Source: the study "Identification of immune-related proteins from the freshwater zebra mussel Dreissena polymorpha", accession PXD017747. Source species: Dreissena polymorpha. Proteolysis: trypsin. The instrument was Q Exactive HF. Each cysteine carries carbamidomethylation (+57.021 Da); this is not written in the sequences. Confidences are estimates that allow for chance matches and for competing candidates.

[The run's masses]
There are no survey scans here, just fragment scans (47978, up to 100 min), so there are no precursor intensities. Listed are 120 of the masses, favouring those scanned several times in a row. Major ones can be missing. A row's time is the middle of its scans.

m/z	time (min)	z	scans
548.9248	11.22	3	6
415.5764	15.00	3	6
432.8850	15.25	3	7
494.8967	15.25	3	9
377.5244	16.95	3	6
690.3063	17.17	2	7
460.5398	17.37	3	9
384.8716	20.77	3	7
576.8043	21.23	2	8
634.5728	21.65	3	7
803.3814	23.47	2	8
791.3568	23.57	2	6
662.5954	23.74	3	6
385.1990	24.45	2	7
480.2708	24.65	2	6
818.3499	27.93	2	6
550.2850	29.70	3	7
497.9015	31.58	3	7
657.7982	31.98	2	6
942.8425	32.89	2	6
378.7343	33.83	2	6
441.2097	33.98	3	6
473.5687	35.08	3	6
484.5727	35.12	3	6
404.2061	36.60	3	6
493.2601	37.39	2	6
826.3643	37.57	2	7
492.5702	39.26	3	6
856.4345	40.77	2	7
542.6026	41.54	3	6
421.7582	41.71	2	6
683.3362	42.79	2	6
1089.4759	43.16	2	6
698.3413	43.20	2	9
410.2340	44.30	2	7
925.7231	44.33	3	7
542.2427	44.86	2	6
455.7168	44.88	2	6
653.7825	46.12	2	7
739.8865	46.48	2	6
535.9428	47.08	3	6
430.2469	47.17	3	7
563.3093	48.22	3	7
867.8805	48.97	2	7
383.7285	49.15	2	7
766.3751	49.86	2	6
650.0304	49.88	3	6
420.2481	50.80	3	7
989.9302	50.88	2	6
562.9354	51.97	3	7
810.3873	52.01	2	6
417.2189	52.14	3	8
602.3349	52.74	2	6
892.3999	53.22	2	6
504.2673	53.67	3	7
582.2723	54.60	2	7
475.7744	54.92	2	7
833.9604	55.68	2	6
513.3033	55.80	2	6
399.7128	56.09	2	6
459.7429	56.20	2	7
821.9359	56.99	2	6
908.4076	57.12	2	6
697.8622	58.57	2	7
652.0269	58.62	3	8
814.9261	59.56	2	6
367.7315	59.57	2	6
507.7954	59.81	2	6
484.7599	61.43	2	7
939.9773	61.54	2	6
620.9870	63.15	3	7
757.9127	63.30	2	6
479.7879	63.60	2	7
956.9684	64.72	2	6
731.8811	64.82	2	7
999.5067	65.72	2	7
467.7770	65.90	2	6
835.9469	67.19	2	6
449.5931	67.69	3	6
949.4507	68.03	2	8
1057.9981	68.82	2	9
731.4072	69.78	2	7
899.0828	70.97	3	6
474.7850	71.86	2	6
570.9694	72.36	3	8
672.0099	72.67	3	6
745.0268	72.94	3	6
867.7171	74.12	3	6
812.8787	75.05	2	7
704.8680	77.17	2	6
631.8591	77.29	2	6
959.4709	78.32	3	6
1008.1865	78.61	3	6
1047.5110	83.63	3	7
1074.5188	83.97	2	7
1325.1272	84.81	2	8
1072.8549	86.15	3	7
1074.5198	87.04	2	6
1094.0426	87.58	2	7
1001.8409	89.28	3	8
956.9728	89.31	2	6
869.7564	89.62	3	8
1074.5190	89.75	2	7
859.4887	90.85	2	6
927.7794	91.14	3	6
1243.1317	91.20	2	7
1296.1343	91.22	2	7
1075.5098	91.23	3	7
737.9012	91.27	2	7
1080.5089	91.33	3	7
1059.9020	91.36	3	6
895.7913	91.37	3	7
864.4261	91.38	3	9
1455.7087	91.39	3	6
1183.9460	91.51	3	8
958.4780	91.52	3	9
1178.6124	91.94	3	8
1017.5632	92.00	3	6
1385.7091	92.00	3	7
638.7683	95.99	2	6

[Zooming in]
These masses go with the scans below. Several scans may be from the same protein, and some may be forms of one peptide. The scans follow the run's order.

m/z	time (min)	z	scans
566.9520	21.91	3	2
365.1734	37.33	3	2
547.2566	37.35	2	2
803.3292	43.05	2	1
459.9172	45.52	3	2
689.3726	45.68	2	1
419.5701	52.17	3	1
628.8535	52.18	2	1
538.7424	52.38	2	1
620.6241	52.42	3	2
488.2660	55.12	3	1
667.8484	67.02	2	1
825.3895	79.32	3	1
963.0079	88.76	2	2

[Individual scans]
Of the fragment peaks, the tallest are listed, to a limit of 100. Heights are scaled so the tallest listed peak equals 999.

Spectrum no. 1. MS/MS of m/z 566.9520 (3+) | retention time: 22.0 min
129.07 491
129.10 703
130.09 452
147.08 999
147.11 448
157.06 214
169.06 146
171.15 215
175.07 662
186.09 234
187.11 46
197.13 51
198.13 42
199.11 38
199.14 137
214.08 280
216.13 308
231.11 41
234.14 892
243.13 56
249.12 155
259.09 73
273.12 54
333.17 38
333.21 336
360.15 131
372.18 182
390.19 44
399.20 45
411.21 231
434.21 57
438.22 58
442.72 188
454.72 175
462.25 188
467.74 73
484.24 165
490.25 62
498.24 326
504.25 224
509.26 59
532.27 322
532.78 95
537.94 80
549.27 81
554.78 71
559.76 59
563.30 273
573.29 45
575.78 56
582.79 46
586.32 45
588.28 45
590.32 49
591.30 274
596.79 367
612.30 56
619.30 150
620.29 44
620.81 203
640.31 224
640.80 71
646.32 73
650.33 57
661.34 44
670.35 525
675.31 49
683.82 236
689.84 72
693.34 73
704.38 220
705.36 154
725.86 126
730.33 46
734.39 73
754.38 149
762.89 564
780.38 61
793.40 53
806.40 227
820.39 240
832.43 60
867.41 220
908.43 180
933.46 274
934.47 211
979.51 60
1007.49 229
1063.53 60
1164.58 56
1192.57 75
Peak labels: y1-H2O at 129.10, y1-NH3 at 130.09, a2 at 147.08, y1 at 147.11, b2-H2O at 157.06, b2 at 175.07, internal GQ at 186.09, internal VS at 187.11, b3-H2O at 214.08, y2-H2O at 216.13, y2 at 234.14, internal IE at 243.13, internal EE at 259.09, internal SGQ at 273.12, y3 at 333.21, b4 at 360.15, internal IEE at 372.18, b8++ at 434.21, y4 at 462.25, b9++ at 498.24, b10++ at 554.78, y9++ at 563.30, y5-H2O at 573.29, y5 at 591.30, y10-NH3++ at 612.30, b11++ at 619.30, y10++ at 620.81, y11-H2O++ at 661.34, y11++ at 670.35, b12-NH3++ at 675.31, b12++ at 683.82, y6 at 704.38, y12-NH3++ at 725.86, y12++ at 734.39, y13-NH3++ at 754.38, y13++ at 762.89, y14++ at 806.40, y7 at 832.43, b8 at 867.41
Best candidate: SSGQVDRHQIEEVSK
Confidence in the match: almost certain
Also possible: nothing close

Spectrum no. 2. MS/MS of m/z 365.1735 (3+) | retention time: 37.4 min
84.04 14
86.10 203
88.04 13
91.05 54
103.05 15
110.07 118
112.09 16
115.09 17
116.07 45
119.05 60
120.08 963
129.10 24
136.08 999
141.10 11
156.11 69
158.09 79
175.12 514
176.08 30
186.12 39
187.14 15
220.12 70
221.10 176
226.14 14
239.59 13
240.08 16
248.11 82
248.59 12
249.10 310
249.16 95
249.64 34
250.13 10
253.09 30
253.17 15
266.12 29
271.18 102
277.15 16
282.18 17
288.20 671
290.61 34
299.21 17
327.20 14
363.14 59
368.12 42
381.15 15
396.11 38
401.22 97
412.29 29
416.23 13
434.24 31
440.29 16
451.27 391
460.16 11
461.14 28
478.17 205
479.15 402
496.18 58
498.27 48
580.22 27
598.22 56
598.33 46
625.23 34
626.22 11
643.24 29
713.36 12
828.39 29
Peak labels: imm Q-NH3 at 84.04, imm L/I at 86.10, imm D at 88.04, imm H at 110.07, imm R-NH3 at 112.09, imm F at 120.08, imm Y at 136.08, y1-NH3 at 158.09, y1 at 175.12, y3++ at 226.14, b4-H2O++ at 239.59, b4-NH3++ at 240.08, b2-H2O at 248.11, b4++ at 248.59, b2-NH3 at 249.10, internal YL-CO at 249.16, internal HD at 253.09, b2 at 266.12, y2-NH3 at 271.18, internal YL at 277.15, y2 at 288.20, b3-H2O at 363.14, internal HDD at 368.12, b3 at 381.15, y3-NH3 at 434.24, y3 at 451.27, b4-H2O at 478.17, b4-NH3 at 479.15, b4 at 496.18, y4 at 598.33, b5-H2O at 625.23, b5-NH3 at 626.22, b5 at 643.24, y5 at 713.36, y6 at 828.39
Best candidate: QHDDFYLR
Confidence in the match: almost certain
Also possible: nothing close

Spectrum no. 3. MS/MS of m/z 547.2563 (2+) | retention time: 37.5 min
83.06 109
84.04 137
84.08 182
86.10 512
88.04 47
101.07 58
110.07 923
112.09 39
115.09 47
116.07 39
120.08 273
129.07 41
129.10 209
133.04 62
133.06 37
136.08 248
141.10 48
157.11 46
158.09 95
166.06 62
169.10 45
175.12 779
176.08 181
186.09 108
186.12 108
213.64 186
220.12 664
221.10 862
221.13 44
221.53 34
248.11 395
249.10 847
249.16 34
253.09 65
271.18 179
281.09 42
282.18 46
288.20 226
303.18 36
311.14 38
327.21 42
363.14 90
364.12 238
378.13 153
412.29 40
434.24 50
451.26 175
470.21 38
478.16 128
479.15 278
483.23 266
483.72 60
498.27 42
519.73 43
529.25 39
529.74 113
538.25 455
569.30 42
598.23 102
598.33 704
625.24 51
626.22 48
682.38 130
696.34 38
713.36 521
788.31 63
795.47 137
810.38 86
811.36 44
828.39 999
Same neutral mass as scan 2, in a different charge state and at about the same time. Shared peaks include that scan's y1, y2, y3, y4, y5 and y6.
Peak labels: imm Q-NH3 at 84.04, imm L/I at 86.10, imm D at 88.04, a1 at 101.07, imm H at 110.07, imm R-NH3 at 112.09, imm F at 120.08, imm Y at 136.08, y1-H2O at 157.11, y1-NH3 at 158.09, y1 at 175.12, b2-H2O at 248.11, b2-NH3 at 249.10, internal HD at 253.09, y2-NH3 at 271.18, y2 at 288.20, internal FY at 311.14, b3-H2O at 363.14, b3-NH3 at 364.12, internal DDF at 378.13, y3-NH3 at 434.24, y3 at 451.26, b4-H2O at 478.16, b4-NH3 at 479.15, y7++ at 483.23, p-H2O++ at 538.25, y4 at 598.33, b5-H2O at 625.24, b5-NH3 at 626.22, y5-NH3 at 696.34, y5 at 713.36, b6-H2O at 788.31, y6-H2O at 810.38, y6-NH3 at 811.36, y6 at 828.39
Best candidate: QHDDFYLR
Confidence in the match: almost certain
Also possible: nothing close

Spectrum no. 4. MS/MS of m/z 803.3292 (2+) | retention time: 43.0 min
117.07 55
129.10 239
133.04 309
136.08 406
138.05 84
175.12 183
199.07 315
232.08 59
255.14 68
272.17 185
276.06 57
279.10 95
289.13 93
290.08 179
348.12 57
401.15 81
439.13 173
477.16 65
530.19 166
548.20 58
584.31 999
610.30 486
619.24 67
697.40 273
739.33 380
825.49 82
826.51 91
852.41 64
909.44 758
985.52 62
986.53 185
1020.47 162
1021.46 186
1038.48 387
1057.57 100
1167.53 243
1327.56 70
Peak labels: imm C(cam) at 133.04, imm Y at 136.08, y1 at 175.12, internal DC at 276.06, b2 at 279.10, internal CE at 290.08, b3 at 439.13, y5 at 610.30, y6 at 739.33, y7 at 852.41, y8 at 909.44, y9-H2O at 1020.47, y9-NH3 at 1021.46, y9 at 1038.48, y10 at 1167.53, y11 at 1327.56
Best candidate: YDCEEGLEGTNYR
Confidence in the match: almost certain
Also possible: nothing close

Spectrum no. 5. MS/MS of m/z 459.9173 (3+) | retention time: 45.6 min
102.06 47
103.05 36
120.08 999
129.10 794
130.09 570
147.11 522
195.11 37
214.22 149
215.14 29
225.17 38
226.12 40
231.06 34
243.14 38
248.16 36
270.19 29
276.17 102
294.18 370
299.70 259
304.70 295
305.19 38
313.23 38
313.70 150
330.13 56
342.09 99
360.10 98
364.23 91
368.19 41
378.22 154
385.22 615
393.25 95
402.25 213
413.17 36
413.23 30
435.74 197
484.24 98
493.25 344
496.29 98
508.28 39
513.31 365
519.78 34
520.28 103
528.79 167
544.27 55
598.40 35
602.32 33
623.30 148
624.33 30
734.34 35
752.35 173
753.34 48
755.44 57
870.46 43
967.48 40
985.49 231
Peak labels: imm E at 102.06, imm F at 120.08, y1-H2O at 129.10, y1-NH3 at 130.09, y1 at 147.11, internal LE-CO at 215.14, internal DD at 231.06, internal LE at 243.14, b4-H2O++ at 248.16, b2 at 270.19, y2-H2O at 276.17, y2 at 294.18, b5-H2O++ at 304.70, b5-NH3++ at 305.19, b5++ at 313.70, internal DDV at 330.13, internal EDD-H2O at 342.09, internal EDD at 360.10, b3-NH3 at 368.19, b6++ at 378.22, b3 at 385.22, y3 at 393.25, b7++ at 435.74, b8-H2O++ at 484.24, b8++ at 493.25, b4-NH3 at 496.29, y4 at 508.28, b4 at 513.31, y10-H2O++ at 602.32, y5 at 623.30, y6-H2O at 734.34, y6 at 752.35, b6 at 755.44, b7 at 870.46, b8-H2O at 967.48, b8 at 985.49
Best candidate: RLDKLEDDVFK
Confidence in the match: almost certain
Also possible: nothing close

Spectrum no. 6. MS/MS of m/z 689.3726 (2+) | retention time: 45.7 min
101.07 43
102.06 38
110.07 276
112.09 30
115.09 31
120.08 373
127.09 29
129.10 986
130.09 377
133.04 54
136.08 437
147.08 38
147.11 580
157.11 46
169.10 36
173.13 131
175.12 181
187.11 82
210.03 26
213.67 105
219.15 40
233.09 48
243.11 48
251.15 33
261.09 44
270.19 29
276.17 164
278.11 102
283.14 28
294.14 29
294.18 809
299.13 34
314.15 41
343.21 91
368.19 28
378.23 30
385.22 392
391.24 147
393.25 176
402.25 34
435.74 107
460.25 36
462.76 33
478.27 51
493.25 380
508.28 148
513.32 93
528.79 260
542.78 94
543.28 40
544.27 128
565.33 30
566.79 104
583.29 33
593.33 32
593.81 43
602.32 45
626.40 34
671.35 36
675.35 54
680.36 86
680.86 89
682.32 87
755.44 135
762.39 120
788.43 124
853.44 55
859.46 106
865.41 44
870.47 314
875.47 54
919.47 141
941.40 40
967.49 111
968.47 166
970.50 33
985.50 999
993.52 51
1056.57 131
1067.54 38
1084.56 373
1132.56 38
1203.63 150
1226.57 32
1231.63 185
The same neutral mass as scan 5, in a different charge state and at about the same time. The peaks in common include scan 5's b7, b7++, b8, b8++, y1, y2, y3 and y4.
Peak labels: imm E at 102.06, imm R-NH3 at 112.09, imm F at 120.08, y1-H2O at 129.10, y1-NH3 at 130.09, y1 at 147.11, b2 at 270.19, y2-H2O at 276.17, y2 at 294.18, b3-NH3 at 368.19, b6++ at 378.23, b3 at 385.22, y3 at 393.25, b7++ at 435.74, b8++ at 493.25, y4 at 508.28, b4 at 513.32, b9++ at 542.78, b5 at 626.40, p-H2O++ at 680.36, p-NH3++ at 680.86, b6 at 755.44, b7-NH3 at 853.44, b7 at 870.47, b8-H2O at 967.49, b8-NH3 at 968.47, b8 at 985.50, y8 at 993.52, a9 at 1056.57, b9-NH3 at 1067.54, b9 at 1084.56, y10-H2O at 1203.63, b10 at 1231.63
Best candidate: RLDKLEDDVFK
Confidence in the match: almost certain
Also possible: nothing close

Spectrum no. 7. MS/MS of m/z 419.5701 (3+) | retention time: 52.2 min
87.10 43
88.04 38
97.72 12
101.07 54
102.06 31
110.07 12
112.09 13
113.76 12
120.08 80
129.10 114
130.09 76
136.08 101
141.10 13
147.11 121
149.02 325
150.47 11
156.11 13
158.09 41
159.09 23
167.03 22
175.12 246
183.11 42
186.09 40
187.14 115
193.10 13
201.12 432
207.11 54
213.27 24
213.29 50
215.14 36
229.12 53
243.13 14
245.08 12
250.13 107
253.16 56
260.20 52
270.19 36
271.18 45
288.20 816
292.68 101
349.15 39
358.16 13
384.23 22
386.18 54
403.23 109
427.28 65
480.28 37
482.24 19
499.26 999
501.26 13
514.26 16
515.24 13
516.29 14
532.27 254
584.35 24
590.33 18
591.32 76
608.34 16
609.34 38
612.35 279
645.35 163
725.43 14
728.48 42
Peak labels: imm D at 88.04, imm E at 102.06, imm R-NH3 at 112.09, y1-NH3 at 158.09, y1 at 175.12, internal DI-CO at 201.12, internal IE-CO at 215.14, internal DI at 229.12, internal IE at 243.13, internal ED at 245.08, b4++ at 250.13, b2-NH3 at 253.16, b2 at 270.19, y2-NH3 at 271.18, y2 at 288.20, internal IED at 358.16, b3 at 384.23, internal RND at 386.18, y3 at 403.23, b4-NH3 at 482.24, b4 at 499.26, y4-H2O at 514.26, y4-NH3 at 515.24, y4 at 532.27, a5 at 584.35, b5 at 612.35, y5 at 645.35, b6 at 725.43
Best candidate: IRNDIIEDLR
Confidence in the match: highly likely
Also possible: IRNDLIEDLR - less likely

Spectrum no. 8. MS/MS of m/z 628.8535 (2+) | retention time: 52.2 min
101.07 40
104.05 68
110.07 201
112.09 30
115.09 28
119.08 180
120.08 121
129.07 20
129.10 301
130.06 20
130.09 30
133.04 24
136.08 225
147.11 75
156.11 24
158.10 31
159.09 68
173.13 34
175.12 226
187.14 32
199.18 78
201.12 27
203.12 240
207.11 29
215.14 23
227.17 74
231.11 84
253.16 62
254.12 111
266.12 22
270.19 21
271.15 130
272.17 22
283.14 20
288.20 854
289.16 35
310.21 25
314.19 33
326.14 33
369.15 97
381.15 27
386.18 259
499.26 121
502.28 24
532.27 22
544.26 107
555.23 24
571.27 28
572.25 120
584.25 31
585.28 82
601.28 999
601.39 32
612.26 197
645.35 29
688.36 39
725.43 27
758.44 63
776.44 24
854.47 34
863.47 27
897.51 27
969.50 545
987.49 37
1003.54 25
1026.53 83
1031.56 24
The same neutral mass as scan 7, in a different charge state and at about the same time. Recurring here: scan 7's b2, b4, b6, y1, y2, y4 and y5.
Peak labels: imm R-NH3 at 112.09, y1 at 175.12, b2-NH3 at 253.16, b2 at 270.19, y2 at 288.20, internal RND at 386.18, b4 at 499.26, y4 at 532.27, y5 at 645.35, b6 at 725.43, y6 at 758.44, b7 at 854.47, b8 at 969.50, y8 at 987.49
Best candidate: IRNDIIEDLR
Confidence in the match: highly likely
Also possible: IRNDLIEDLR - less likely

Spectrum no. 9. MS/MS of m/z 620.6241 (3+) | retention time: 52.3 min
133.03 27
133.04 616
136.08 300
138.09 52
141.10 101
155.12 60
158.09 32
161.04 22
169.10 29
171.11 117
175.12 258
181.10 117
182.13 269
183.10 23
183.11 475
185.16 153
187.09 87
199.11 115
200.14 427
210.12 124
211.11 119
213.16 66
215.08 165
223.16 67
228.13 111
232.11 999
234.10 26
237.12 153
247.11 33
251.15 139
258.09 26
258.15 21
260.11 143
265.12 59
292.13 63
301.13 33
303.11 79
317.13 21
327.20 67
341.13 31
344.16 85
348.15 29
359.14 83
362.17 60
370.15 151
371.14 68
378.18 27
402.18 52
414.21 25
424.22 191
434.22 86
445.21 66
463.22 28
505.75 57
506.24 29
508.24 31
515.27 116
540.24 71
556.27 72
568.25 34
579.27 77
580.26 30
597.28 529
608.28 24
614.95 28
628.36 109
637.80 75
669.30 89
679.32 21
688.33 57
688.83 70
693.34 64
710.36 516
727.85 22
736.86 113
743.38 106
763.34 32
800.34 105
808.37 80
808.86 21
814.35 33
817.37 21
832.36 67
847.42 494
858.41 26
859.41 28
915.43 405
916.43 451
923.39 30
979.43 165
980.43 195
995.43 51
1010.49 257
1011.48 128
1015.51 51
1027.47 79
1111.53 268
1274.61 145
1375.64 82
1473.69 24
Peak labels: imm C(cam) at 133.04, imm Y at 136.08, y1-NH3 at 158.09, y1 at 175.12, a3 at 232.11, b3 at 260.11, b4-H2O at 370.15, b4-NH3 at 371.14, b6-H2O at 568.25, y9-H2O++ at 580.26, p-NH3+++ at 614.95, y10++ at 637.80, y11-H2O++ at 679.32, y11++ at 688.33, y11++ isotope at 688.83, y12-H2O++ at 727.85, y12++ at 736.86, y10 at 1274.61, y11 at 1375.64
Best candidate: MGAQPTPTLQHCYAER
Confidence in the match: less likely
Also possible: nothing close

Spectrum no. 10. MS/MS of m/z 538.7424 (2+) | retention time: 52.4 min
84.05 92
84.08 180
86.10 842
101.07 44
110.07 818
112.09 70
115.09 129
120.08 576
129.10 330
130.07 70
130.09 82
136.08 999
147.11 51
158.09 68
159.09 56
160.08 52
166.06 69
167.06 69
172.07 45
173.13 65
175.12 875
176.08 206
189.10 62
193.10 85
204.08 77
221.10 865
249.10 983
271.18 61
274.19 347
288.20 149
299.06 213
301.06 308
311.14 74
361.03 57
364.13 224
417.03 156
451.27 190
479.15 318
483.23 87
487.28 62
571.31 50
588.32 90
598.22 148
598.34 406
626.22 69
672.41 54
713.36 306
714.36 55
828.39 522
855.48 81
Compared with scan 3, this peptide measures about 17.03 Da lighter. Recurring here: that scan's y1, y2, y3, y4, y5, y6 and y7++.
Peak labels: a1 at 84.05, imm L/I at 86.10, imm Q at 101.07, imm H at 110.07, imm R-NH3 at 112.09, imm F at 120.08, imm Y at 136.08, y1-NH3 at 158.09, y1 at 175.12, a2 at 221.10, b2 at 249.10, y2-NH3 at 271.18, y2 at 288.20, internal FY at 311.14, b3 at 364.13, y3 at 451.27, b4 at 479.15, y7++ at 483.23, a5 at 598.22, y4 at 598.34, b5 at 626.22, y5 at 713.36, y6 at 828.39
Best candidate: (pyro)-QHDDFYLR
Confidence in the match: almost certain
Also possible: nothing close

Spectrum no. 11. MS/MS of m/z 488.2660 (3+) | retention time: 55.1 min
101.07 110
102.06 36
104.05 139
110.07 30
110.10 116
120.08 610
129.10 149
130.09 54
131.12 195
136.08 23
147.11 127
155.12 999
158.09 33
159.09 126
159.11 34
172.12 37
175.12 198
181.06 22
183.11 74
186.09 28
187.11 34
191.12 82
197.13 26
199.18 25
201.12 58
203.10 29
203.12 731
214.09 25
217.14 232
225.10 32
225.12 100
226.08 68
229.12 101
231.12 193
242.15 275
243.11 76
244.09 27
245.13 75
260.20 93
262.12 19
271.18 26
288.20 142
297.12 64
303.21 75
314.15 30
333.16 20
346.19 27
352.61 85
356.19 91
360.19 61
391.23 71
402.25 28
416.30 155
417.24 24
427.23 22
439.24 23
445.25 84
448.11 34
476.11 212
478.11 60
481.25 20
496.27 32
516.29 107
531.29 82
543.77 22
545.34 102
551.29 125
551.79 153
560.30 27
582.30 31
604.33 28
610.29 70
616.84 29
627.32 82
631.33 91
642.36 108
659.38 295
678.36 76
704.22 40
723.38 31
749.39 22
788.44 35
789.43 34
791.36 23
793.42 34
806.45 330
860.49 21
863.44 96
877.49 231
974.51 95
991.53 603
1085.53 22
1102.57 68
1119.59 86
Peak labels: imm Q at 101.07, imm E at 102.06, imm M at 104.05, imm F at 120.08, y1-H2O at 129.10, y1-NH3 at 130.09, y1 at 147.11, internal NA-CO at 158.09, internal NA at 186.09, a2 at 203.12, internal ML-CO at 217.14, internal NE-H2O at 226.08, b2 at 231.12, internal LQ at 242.15, internal QN at 243.11, internal NE at 244.09, internal ML at 245.13, internal FN at 262.12, y2 at 303.21, internal QNA at 314.15, internal NAF at 333.16, internal LQN at 356.19, y3 at 416.30, internal LQNA at 427.23, y7++ at 439.24, y8++ at 496.27, y4 at 545.34, y9-H2O++ at 551.29, y9-NH3++ at 551.79, y9++ at 560.30, y10++ at 616.84, y5-NH3 at 642.36, y5 at 659.38, y6-H2O at 788.44, y6-NH3 at 789.43, y6 at 806.45, y7 at 877.49, y8-NH3 at 974.51, y8 at 991.53, y9-NH3 at 1102.57, y9 at 1119.59
Best candidate: VMLQNAFNEIRK
Confidence in the match: almost certain
Also possible: nothing close

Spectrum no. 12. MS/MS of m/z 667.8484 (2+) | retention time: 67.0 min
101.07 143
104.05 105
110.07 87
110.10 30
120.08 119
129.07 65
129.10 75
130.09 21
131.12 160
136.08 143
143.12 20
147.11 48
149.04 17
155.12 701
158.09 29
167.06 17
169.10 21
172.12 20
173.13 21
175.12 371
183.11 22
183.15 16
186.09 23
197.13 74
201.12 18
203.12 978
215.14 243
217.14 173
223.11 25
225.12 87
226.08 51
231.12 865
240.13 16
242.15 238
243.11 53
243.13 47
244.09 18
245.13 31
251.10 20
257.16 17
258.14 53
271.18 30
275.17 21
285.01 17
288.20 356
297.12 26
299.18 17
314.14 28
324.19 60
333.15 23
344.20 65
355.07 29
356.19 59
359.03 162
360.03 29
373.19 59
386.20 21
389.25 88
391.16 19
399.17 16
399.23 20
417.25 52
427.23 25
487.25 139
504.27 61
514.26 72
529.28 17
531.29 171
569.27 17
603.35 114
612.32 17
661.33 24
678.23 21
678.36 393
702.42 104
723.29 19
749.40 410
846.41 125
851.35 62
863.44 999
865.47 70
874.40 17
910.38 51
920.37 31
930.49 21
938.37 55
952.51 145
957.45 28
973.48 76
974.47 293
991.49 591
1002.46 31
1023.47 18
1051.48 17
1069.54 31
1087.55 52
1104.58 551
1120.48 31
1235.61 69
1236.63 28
Relative to scan 11, the neutral mass is about 128.09 Da lighter. The peaks in common include that scan's b2. Moved by the same mass: that scan's y2 to 175.12 (y1 here), y3 to 288.20 (y2 here), y4 to 417.25 (y3 here), y5 to 531.29 (y4 here), y6 to 678.36 (y5 here).
Peak labels: imm Q at 101.07, imm M at 104.05, imm F at 120.08, y1-NH3 at 158.09, y1 at 175.12, internal NA at 186.09, a2 at 203.12, internal EI-CO at 215.14, internal ML-CO at 217.14, internal EI-H2O at 225.12, b2 at 231.12, internal LQ at 242.15, internal QN at 243.11, internal EI at 243.13, internal ML at 245.13, y2-NH3 at 271.18, y2 at 288.20, internal QNA at 314.14, internal NAF at 333.15, b3 at 344.20, internal LQN at 356.19, internal MLQ at 373.19, internal FNE at 391.16, y3-H2O at 399.23, y3 at 417.25, internal LQNA at 427.23, y8-H2O++ at 487.25, y4-NH3 at 514.26, y4 at 531.29, b5-NH3 at 569.27, y5-NH3 at 661.33, y5 at 678.36, y6 at 749.40, y7-NH3 at 846.41, y7 at 863.44, y8-H2O at 973.48, y8-NH3 at 974.47, y8 at 991.49, y9-NH3 at 1087.55, y9 at 1104.58, y10 at 1235.61
Best candidate: VMLQNAFNEIR
Confidence in the match: almost certain
Also possible: nothing close

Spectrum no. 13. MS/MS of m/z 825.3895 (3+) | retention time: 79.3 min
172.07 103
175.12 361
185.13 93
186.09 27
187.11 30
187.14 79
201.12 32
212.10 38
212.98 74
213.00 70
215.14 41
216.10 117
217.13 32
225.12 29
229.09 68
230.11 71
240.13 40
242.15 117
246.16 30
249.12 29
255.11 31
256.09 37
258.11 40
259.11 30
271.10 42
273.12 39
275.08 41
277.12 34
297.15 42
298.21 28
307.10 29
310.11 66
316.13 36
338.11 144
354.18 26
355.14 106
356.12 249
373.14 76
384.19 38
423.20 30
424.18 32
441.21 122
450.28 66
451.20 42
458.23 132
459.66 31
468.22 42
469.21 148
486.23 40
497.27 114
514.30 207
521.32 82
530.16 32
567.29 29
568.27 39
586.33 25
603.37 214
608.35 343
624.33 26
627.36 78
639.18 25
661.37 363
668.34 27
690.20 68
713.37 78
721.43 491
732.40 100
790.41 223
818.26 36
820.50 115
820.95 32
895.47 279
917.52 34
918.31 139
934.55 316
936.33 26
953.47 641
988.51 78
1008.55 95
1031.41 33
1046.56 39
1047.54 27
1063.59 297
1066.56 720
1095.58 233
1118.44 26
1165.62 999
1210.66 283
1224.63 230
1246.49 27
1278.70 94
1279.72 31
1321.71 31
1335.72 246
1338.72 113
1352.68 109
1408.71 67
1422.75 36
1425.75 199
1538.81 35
Peak labels: y1 at 175.12, b2 at 186.09, internal GAT-H2O at 212.10, y3-NH3++ at 217.13, internal GAT at 230.11, b3-H2O at 255.11, b3-NH3 at 256.09, b3 at 273.12, y3 at 450.28, y4 at 521.32, b5-NH3 at 530.16, y5 at 608.35, b6-NH3 at 690.20, y12++ at 713.37, y6 at 721.43, b8-NH3 at 818.26, y7 at 820.50, y8-NH3 at 917.52, b9-H2O at 918.31, y8 at 934.55, b9 at 936.33, b10-H2O at 1031.41, y9-NH3 at 1046.56, y9 at 1063.59, b11-H2O at 1118.44, y10 at 1210.66, b12-H2O at 1246.49, y11 at 1338.72, y12-NH3 at 1408.71, y12 at 1425.75
Best candidate: QGSCNCGATLSQFENVISAFKR
Confidence in the match: almost certain
Also possible: nothing close

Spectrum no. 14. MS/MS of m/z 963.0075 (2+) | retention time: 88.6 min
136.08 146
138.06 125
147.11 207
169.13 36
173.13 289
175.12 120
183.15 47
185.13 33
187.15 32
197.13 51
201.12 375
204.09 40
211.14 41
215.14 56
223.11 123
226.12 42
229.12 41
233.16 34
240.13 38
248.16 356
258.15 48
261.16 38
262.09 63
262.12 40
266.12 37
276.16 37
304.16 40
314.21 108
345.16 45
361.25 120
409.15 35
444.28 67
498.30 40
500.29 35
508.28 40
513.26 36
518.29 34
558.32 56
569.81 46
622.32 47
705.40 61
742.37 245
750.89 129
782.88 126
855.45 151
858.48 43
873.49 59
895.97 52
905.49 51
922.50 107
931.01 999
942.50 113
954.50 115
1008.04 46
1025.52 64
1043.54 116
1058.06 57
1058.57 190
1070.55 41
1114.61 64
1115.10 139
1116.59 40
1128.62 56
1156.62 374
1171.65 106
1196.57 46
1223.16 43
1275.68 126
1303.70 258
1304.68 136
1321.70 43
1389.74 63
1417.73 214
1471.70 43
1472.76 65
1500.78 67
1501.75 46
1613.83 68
Peak labels: y1 at 147.11, internal TL-CO at 187.15, internal TL-H2O at 197.13, a2 at 201.12, internal TL at 215.14, b2 at 229.12, internal LF-CO at 233.16, y2 at 248.16, internal LF at 261.16, internal NM(ox) at 262.09, internal FN at 262.12, a3 at 314.21, y3 at 361.25, internal FNM(ox) at 409.15, y4-CH4SO at 444.28, b4 at 498.30, y4 at 508.28, b9-H2O++ at 513.26, y5-CH4SO at 558.32, b10-H2O++ at 569.81, y5 at 622.32, y6-CH4SO at 705.40, b6 at 742.37, b13++ at 782.88, b7 at 855.45, y15-CH4SO++ at 873.49, y15++ at 905.49, p-CH4SO++ at 931.01, b8 at 942.50, p-NH3++ at 954.50, b9-H2O at 1025.52, b9 at 1043.54, y9 at 1070.55, b10 at 1156.62, b11 at 1303.70, a12 at 1389.74, b12 at 1417.73, b13-CH4SO at 1500.78
Best candidate: DLIREDISTLFNM(ox)LTK
Confidence in the match: almost certain
Also possible: nothing close

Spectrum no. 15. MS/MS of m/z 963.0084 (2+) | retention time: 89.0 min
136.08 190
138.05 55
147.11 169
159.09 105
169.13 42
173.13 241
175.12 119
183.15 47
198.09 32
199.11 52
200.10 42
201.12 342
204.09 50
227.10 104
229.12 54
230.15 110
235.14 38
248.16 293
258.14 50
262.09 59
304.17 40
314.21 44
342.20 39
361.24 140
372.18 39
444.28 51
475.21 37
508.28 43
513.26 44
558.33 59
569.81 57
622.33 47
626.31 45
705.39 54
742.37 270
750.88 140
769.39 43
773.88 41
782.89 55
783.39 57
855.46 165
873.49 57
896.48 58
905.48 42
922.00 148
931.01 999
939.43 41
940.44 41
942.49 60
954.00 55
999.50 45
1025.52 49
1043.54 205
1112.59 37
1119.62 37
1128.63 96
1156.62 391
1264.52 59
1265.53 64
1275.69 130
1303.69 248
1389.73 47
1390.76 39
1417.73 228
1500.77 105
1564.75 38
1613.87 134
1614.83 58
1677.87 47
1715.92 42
The same precursor as scan 14 and at about the same time. The peaks in common include scan 14's b11, b12, b13++, y1, y2, y3, y4 and y5.
Peak labels: y1 at 147.11, a2 at 201.12, b2 at 229.12, y2-H2O at 230.15, y2 at 248.16, internal NM(ox) at 262.09, a3 at 314.21, b3 at 342.20, y3 at 361.24, y4-CH4SO at 444.28, y4 at 508.28, y5-CH4SO at 558.33, b10-H2O++ at 569.81, y5 at 622.33, y6-CH4SO at 705.39, b6 at 742.37, y6 at 769.39, b13-H2O++ at 773.88, b13++ at 782.89, b13++ isotope at 783.39, b7 at 855.46, p-CH4SO++ at 931.01, b8 at 942.49, p-H2O++ at 954.00, b9 at 1043.54, a10 at 1128.63, b10 at 1156.62, b11 at 1303.69, a12 at 1389.73, b12 at 1417.73, b13-CH4SO at 1500.77
Best candidate: DLIREDISTLFNM(ox)LTK
Confidence in the match: almost certain
Also possible: nothing close

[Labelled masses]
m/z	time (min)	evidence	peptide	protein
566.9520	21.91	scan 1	SSGQVDRHQIEEVSK	Fibrinogen C-terminal domain-containing protein (A0A9D4IXW7)
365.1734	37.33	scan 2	QHDDFYLR	Fibrinogen C-terminal domain-containing protein (A0A9D4IXW7)
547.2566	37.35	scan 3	QHDDFYLR	Fibrinogen C-terminal domain-containing protein (A0A9D4IXW7)
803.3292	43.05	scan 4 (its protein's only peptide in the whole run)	YDCEEGLEGTNYR	Peptidase S1 domain-containing protein (A0A9D4JUA7) (rests on one peptide)
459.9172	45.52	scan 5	RLDKLEDDVFK	Fibrinogen C-terminal domain-containing protein (A0A9D4IXW7)
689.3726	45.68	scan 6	RLDKLEDDVFK	Fibrinogen C-terminal domain-containing protein (A0A9D4IXW7)
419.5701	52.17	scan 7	IRNDIIEDLR	Fibrinogen C-terminal domain-containing protein (A0A9D4IXW7)
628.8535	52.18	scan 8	IRNDIIEDLR	Fibrinogen C-terminal domain-containing protein (A0A9D4IXW7)
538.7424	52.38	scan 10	(pyro)-QHDDFYLR	Fibrinogen C-terminal domain-containing protein (A0A9D4IXW7)
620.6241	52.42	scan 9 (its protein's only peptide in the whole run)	MGAQPTPTLQHCYAER (only a guess)	Uncharacterized protein (A0A9D4QR72), if the peptide is right (rests on one peptide)
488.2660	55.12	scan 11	VMLQNAFNEIRK	Fibrinogen C-terminal domain-containing protein (A0A9D4IXW7)
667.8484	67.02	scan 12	VMLQNAFNEIR	Fibrinogen C-terminal domain-containing protein (A0A9D4IXW7)
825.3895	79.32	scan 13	QGSCNCGATLSQFENVISAFKR	Fibrinogen C-terminal domain-containing protein (A0A9D4IXW7)
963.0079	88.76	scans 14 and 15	DLIREDISTLFNM(ox)LTK	Fibrinogen C-terminal domain-containing protein (A0A9D4IXW7)

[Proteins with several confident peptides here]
- Scans 1, 2, 3, 5, 6, 7, 8, 10, 11, 12, 13, 14 and 15: 8 peptides of Fibrinogen C-terminal domain-containing protein (DPMN_145830, A0A9D4IXW7). These scans cover residues 4-24, 43-73, 76-97, 115-122 and 164-175 of its 485 residues.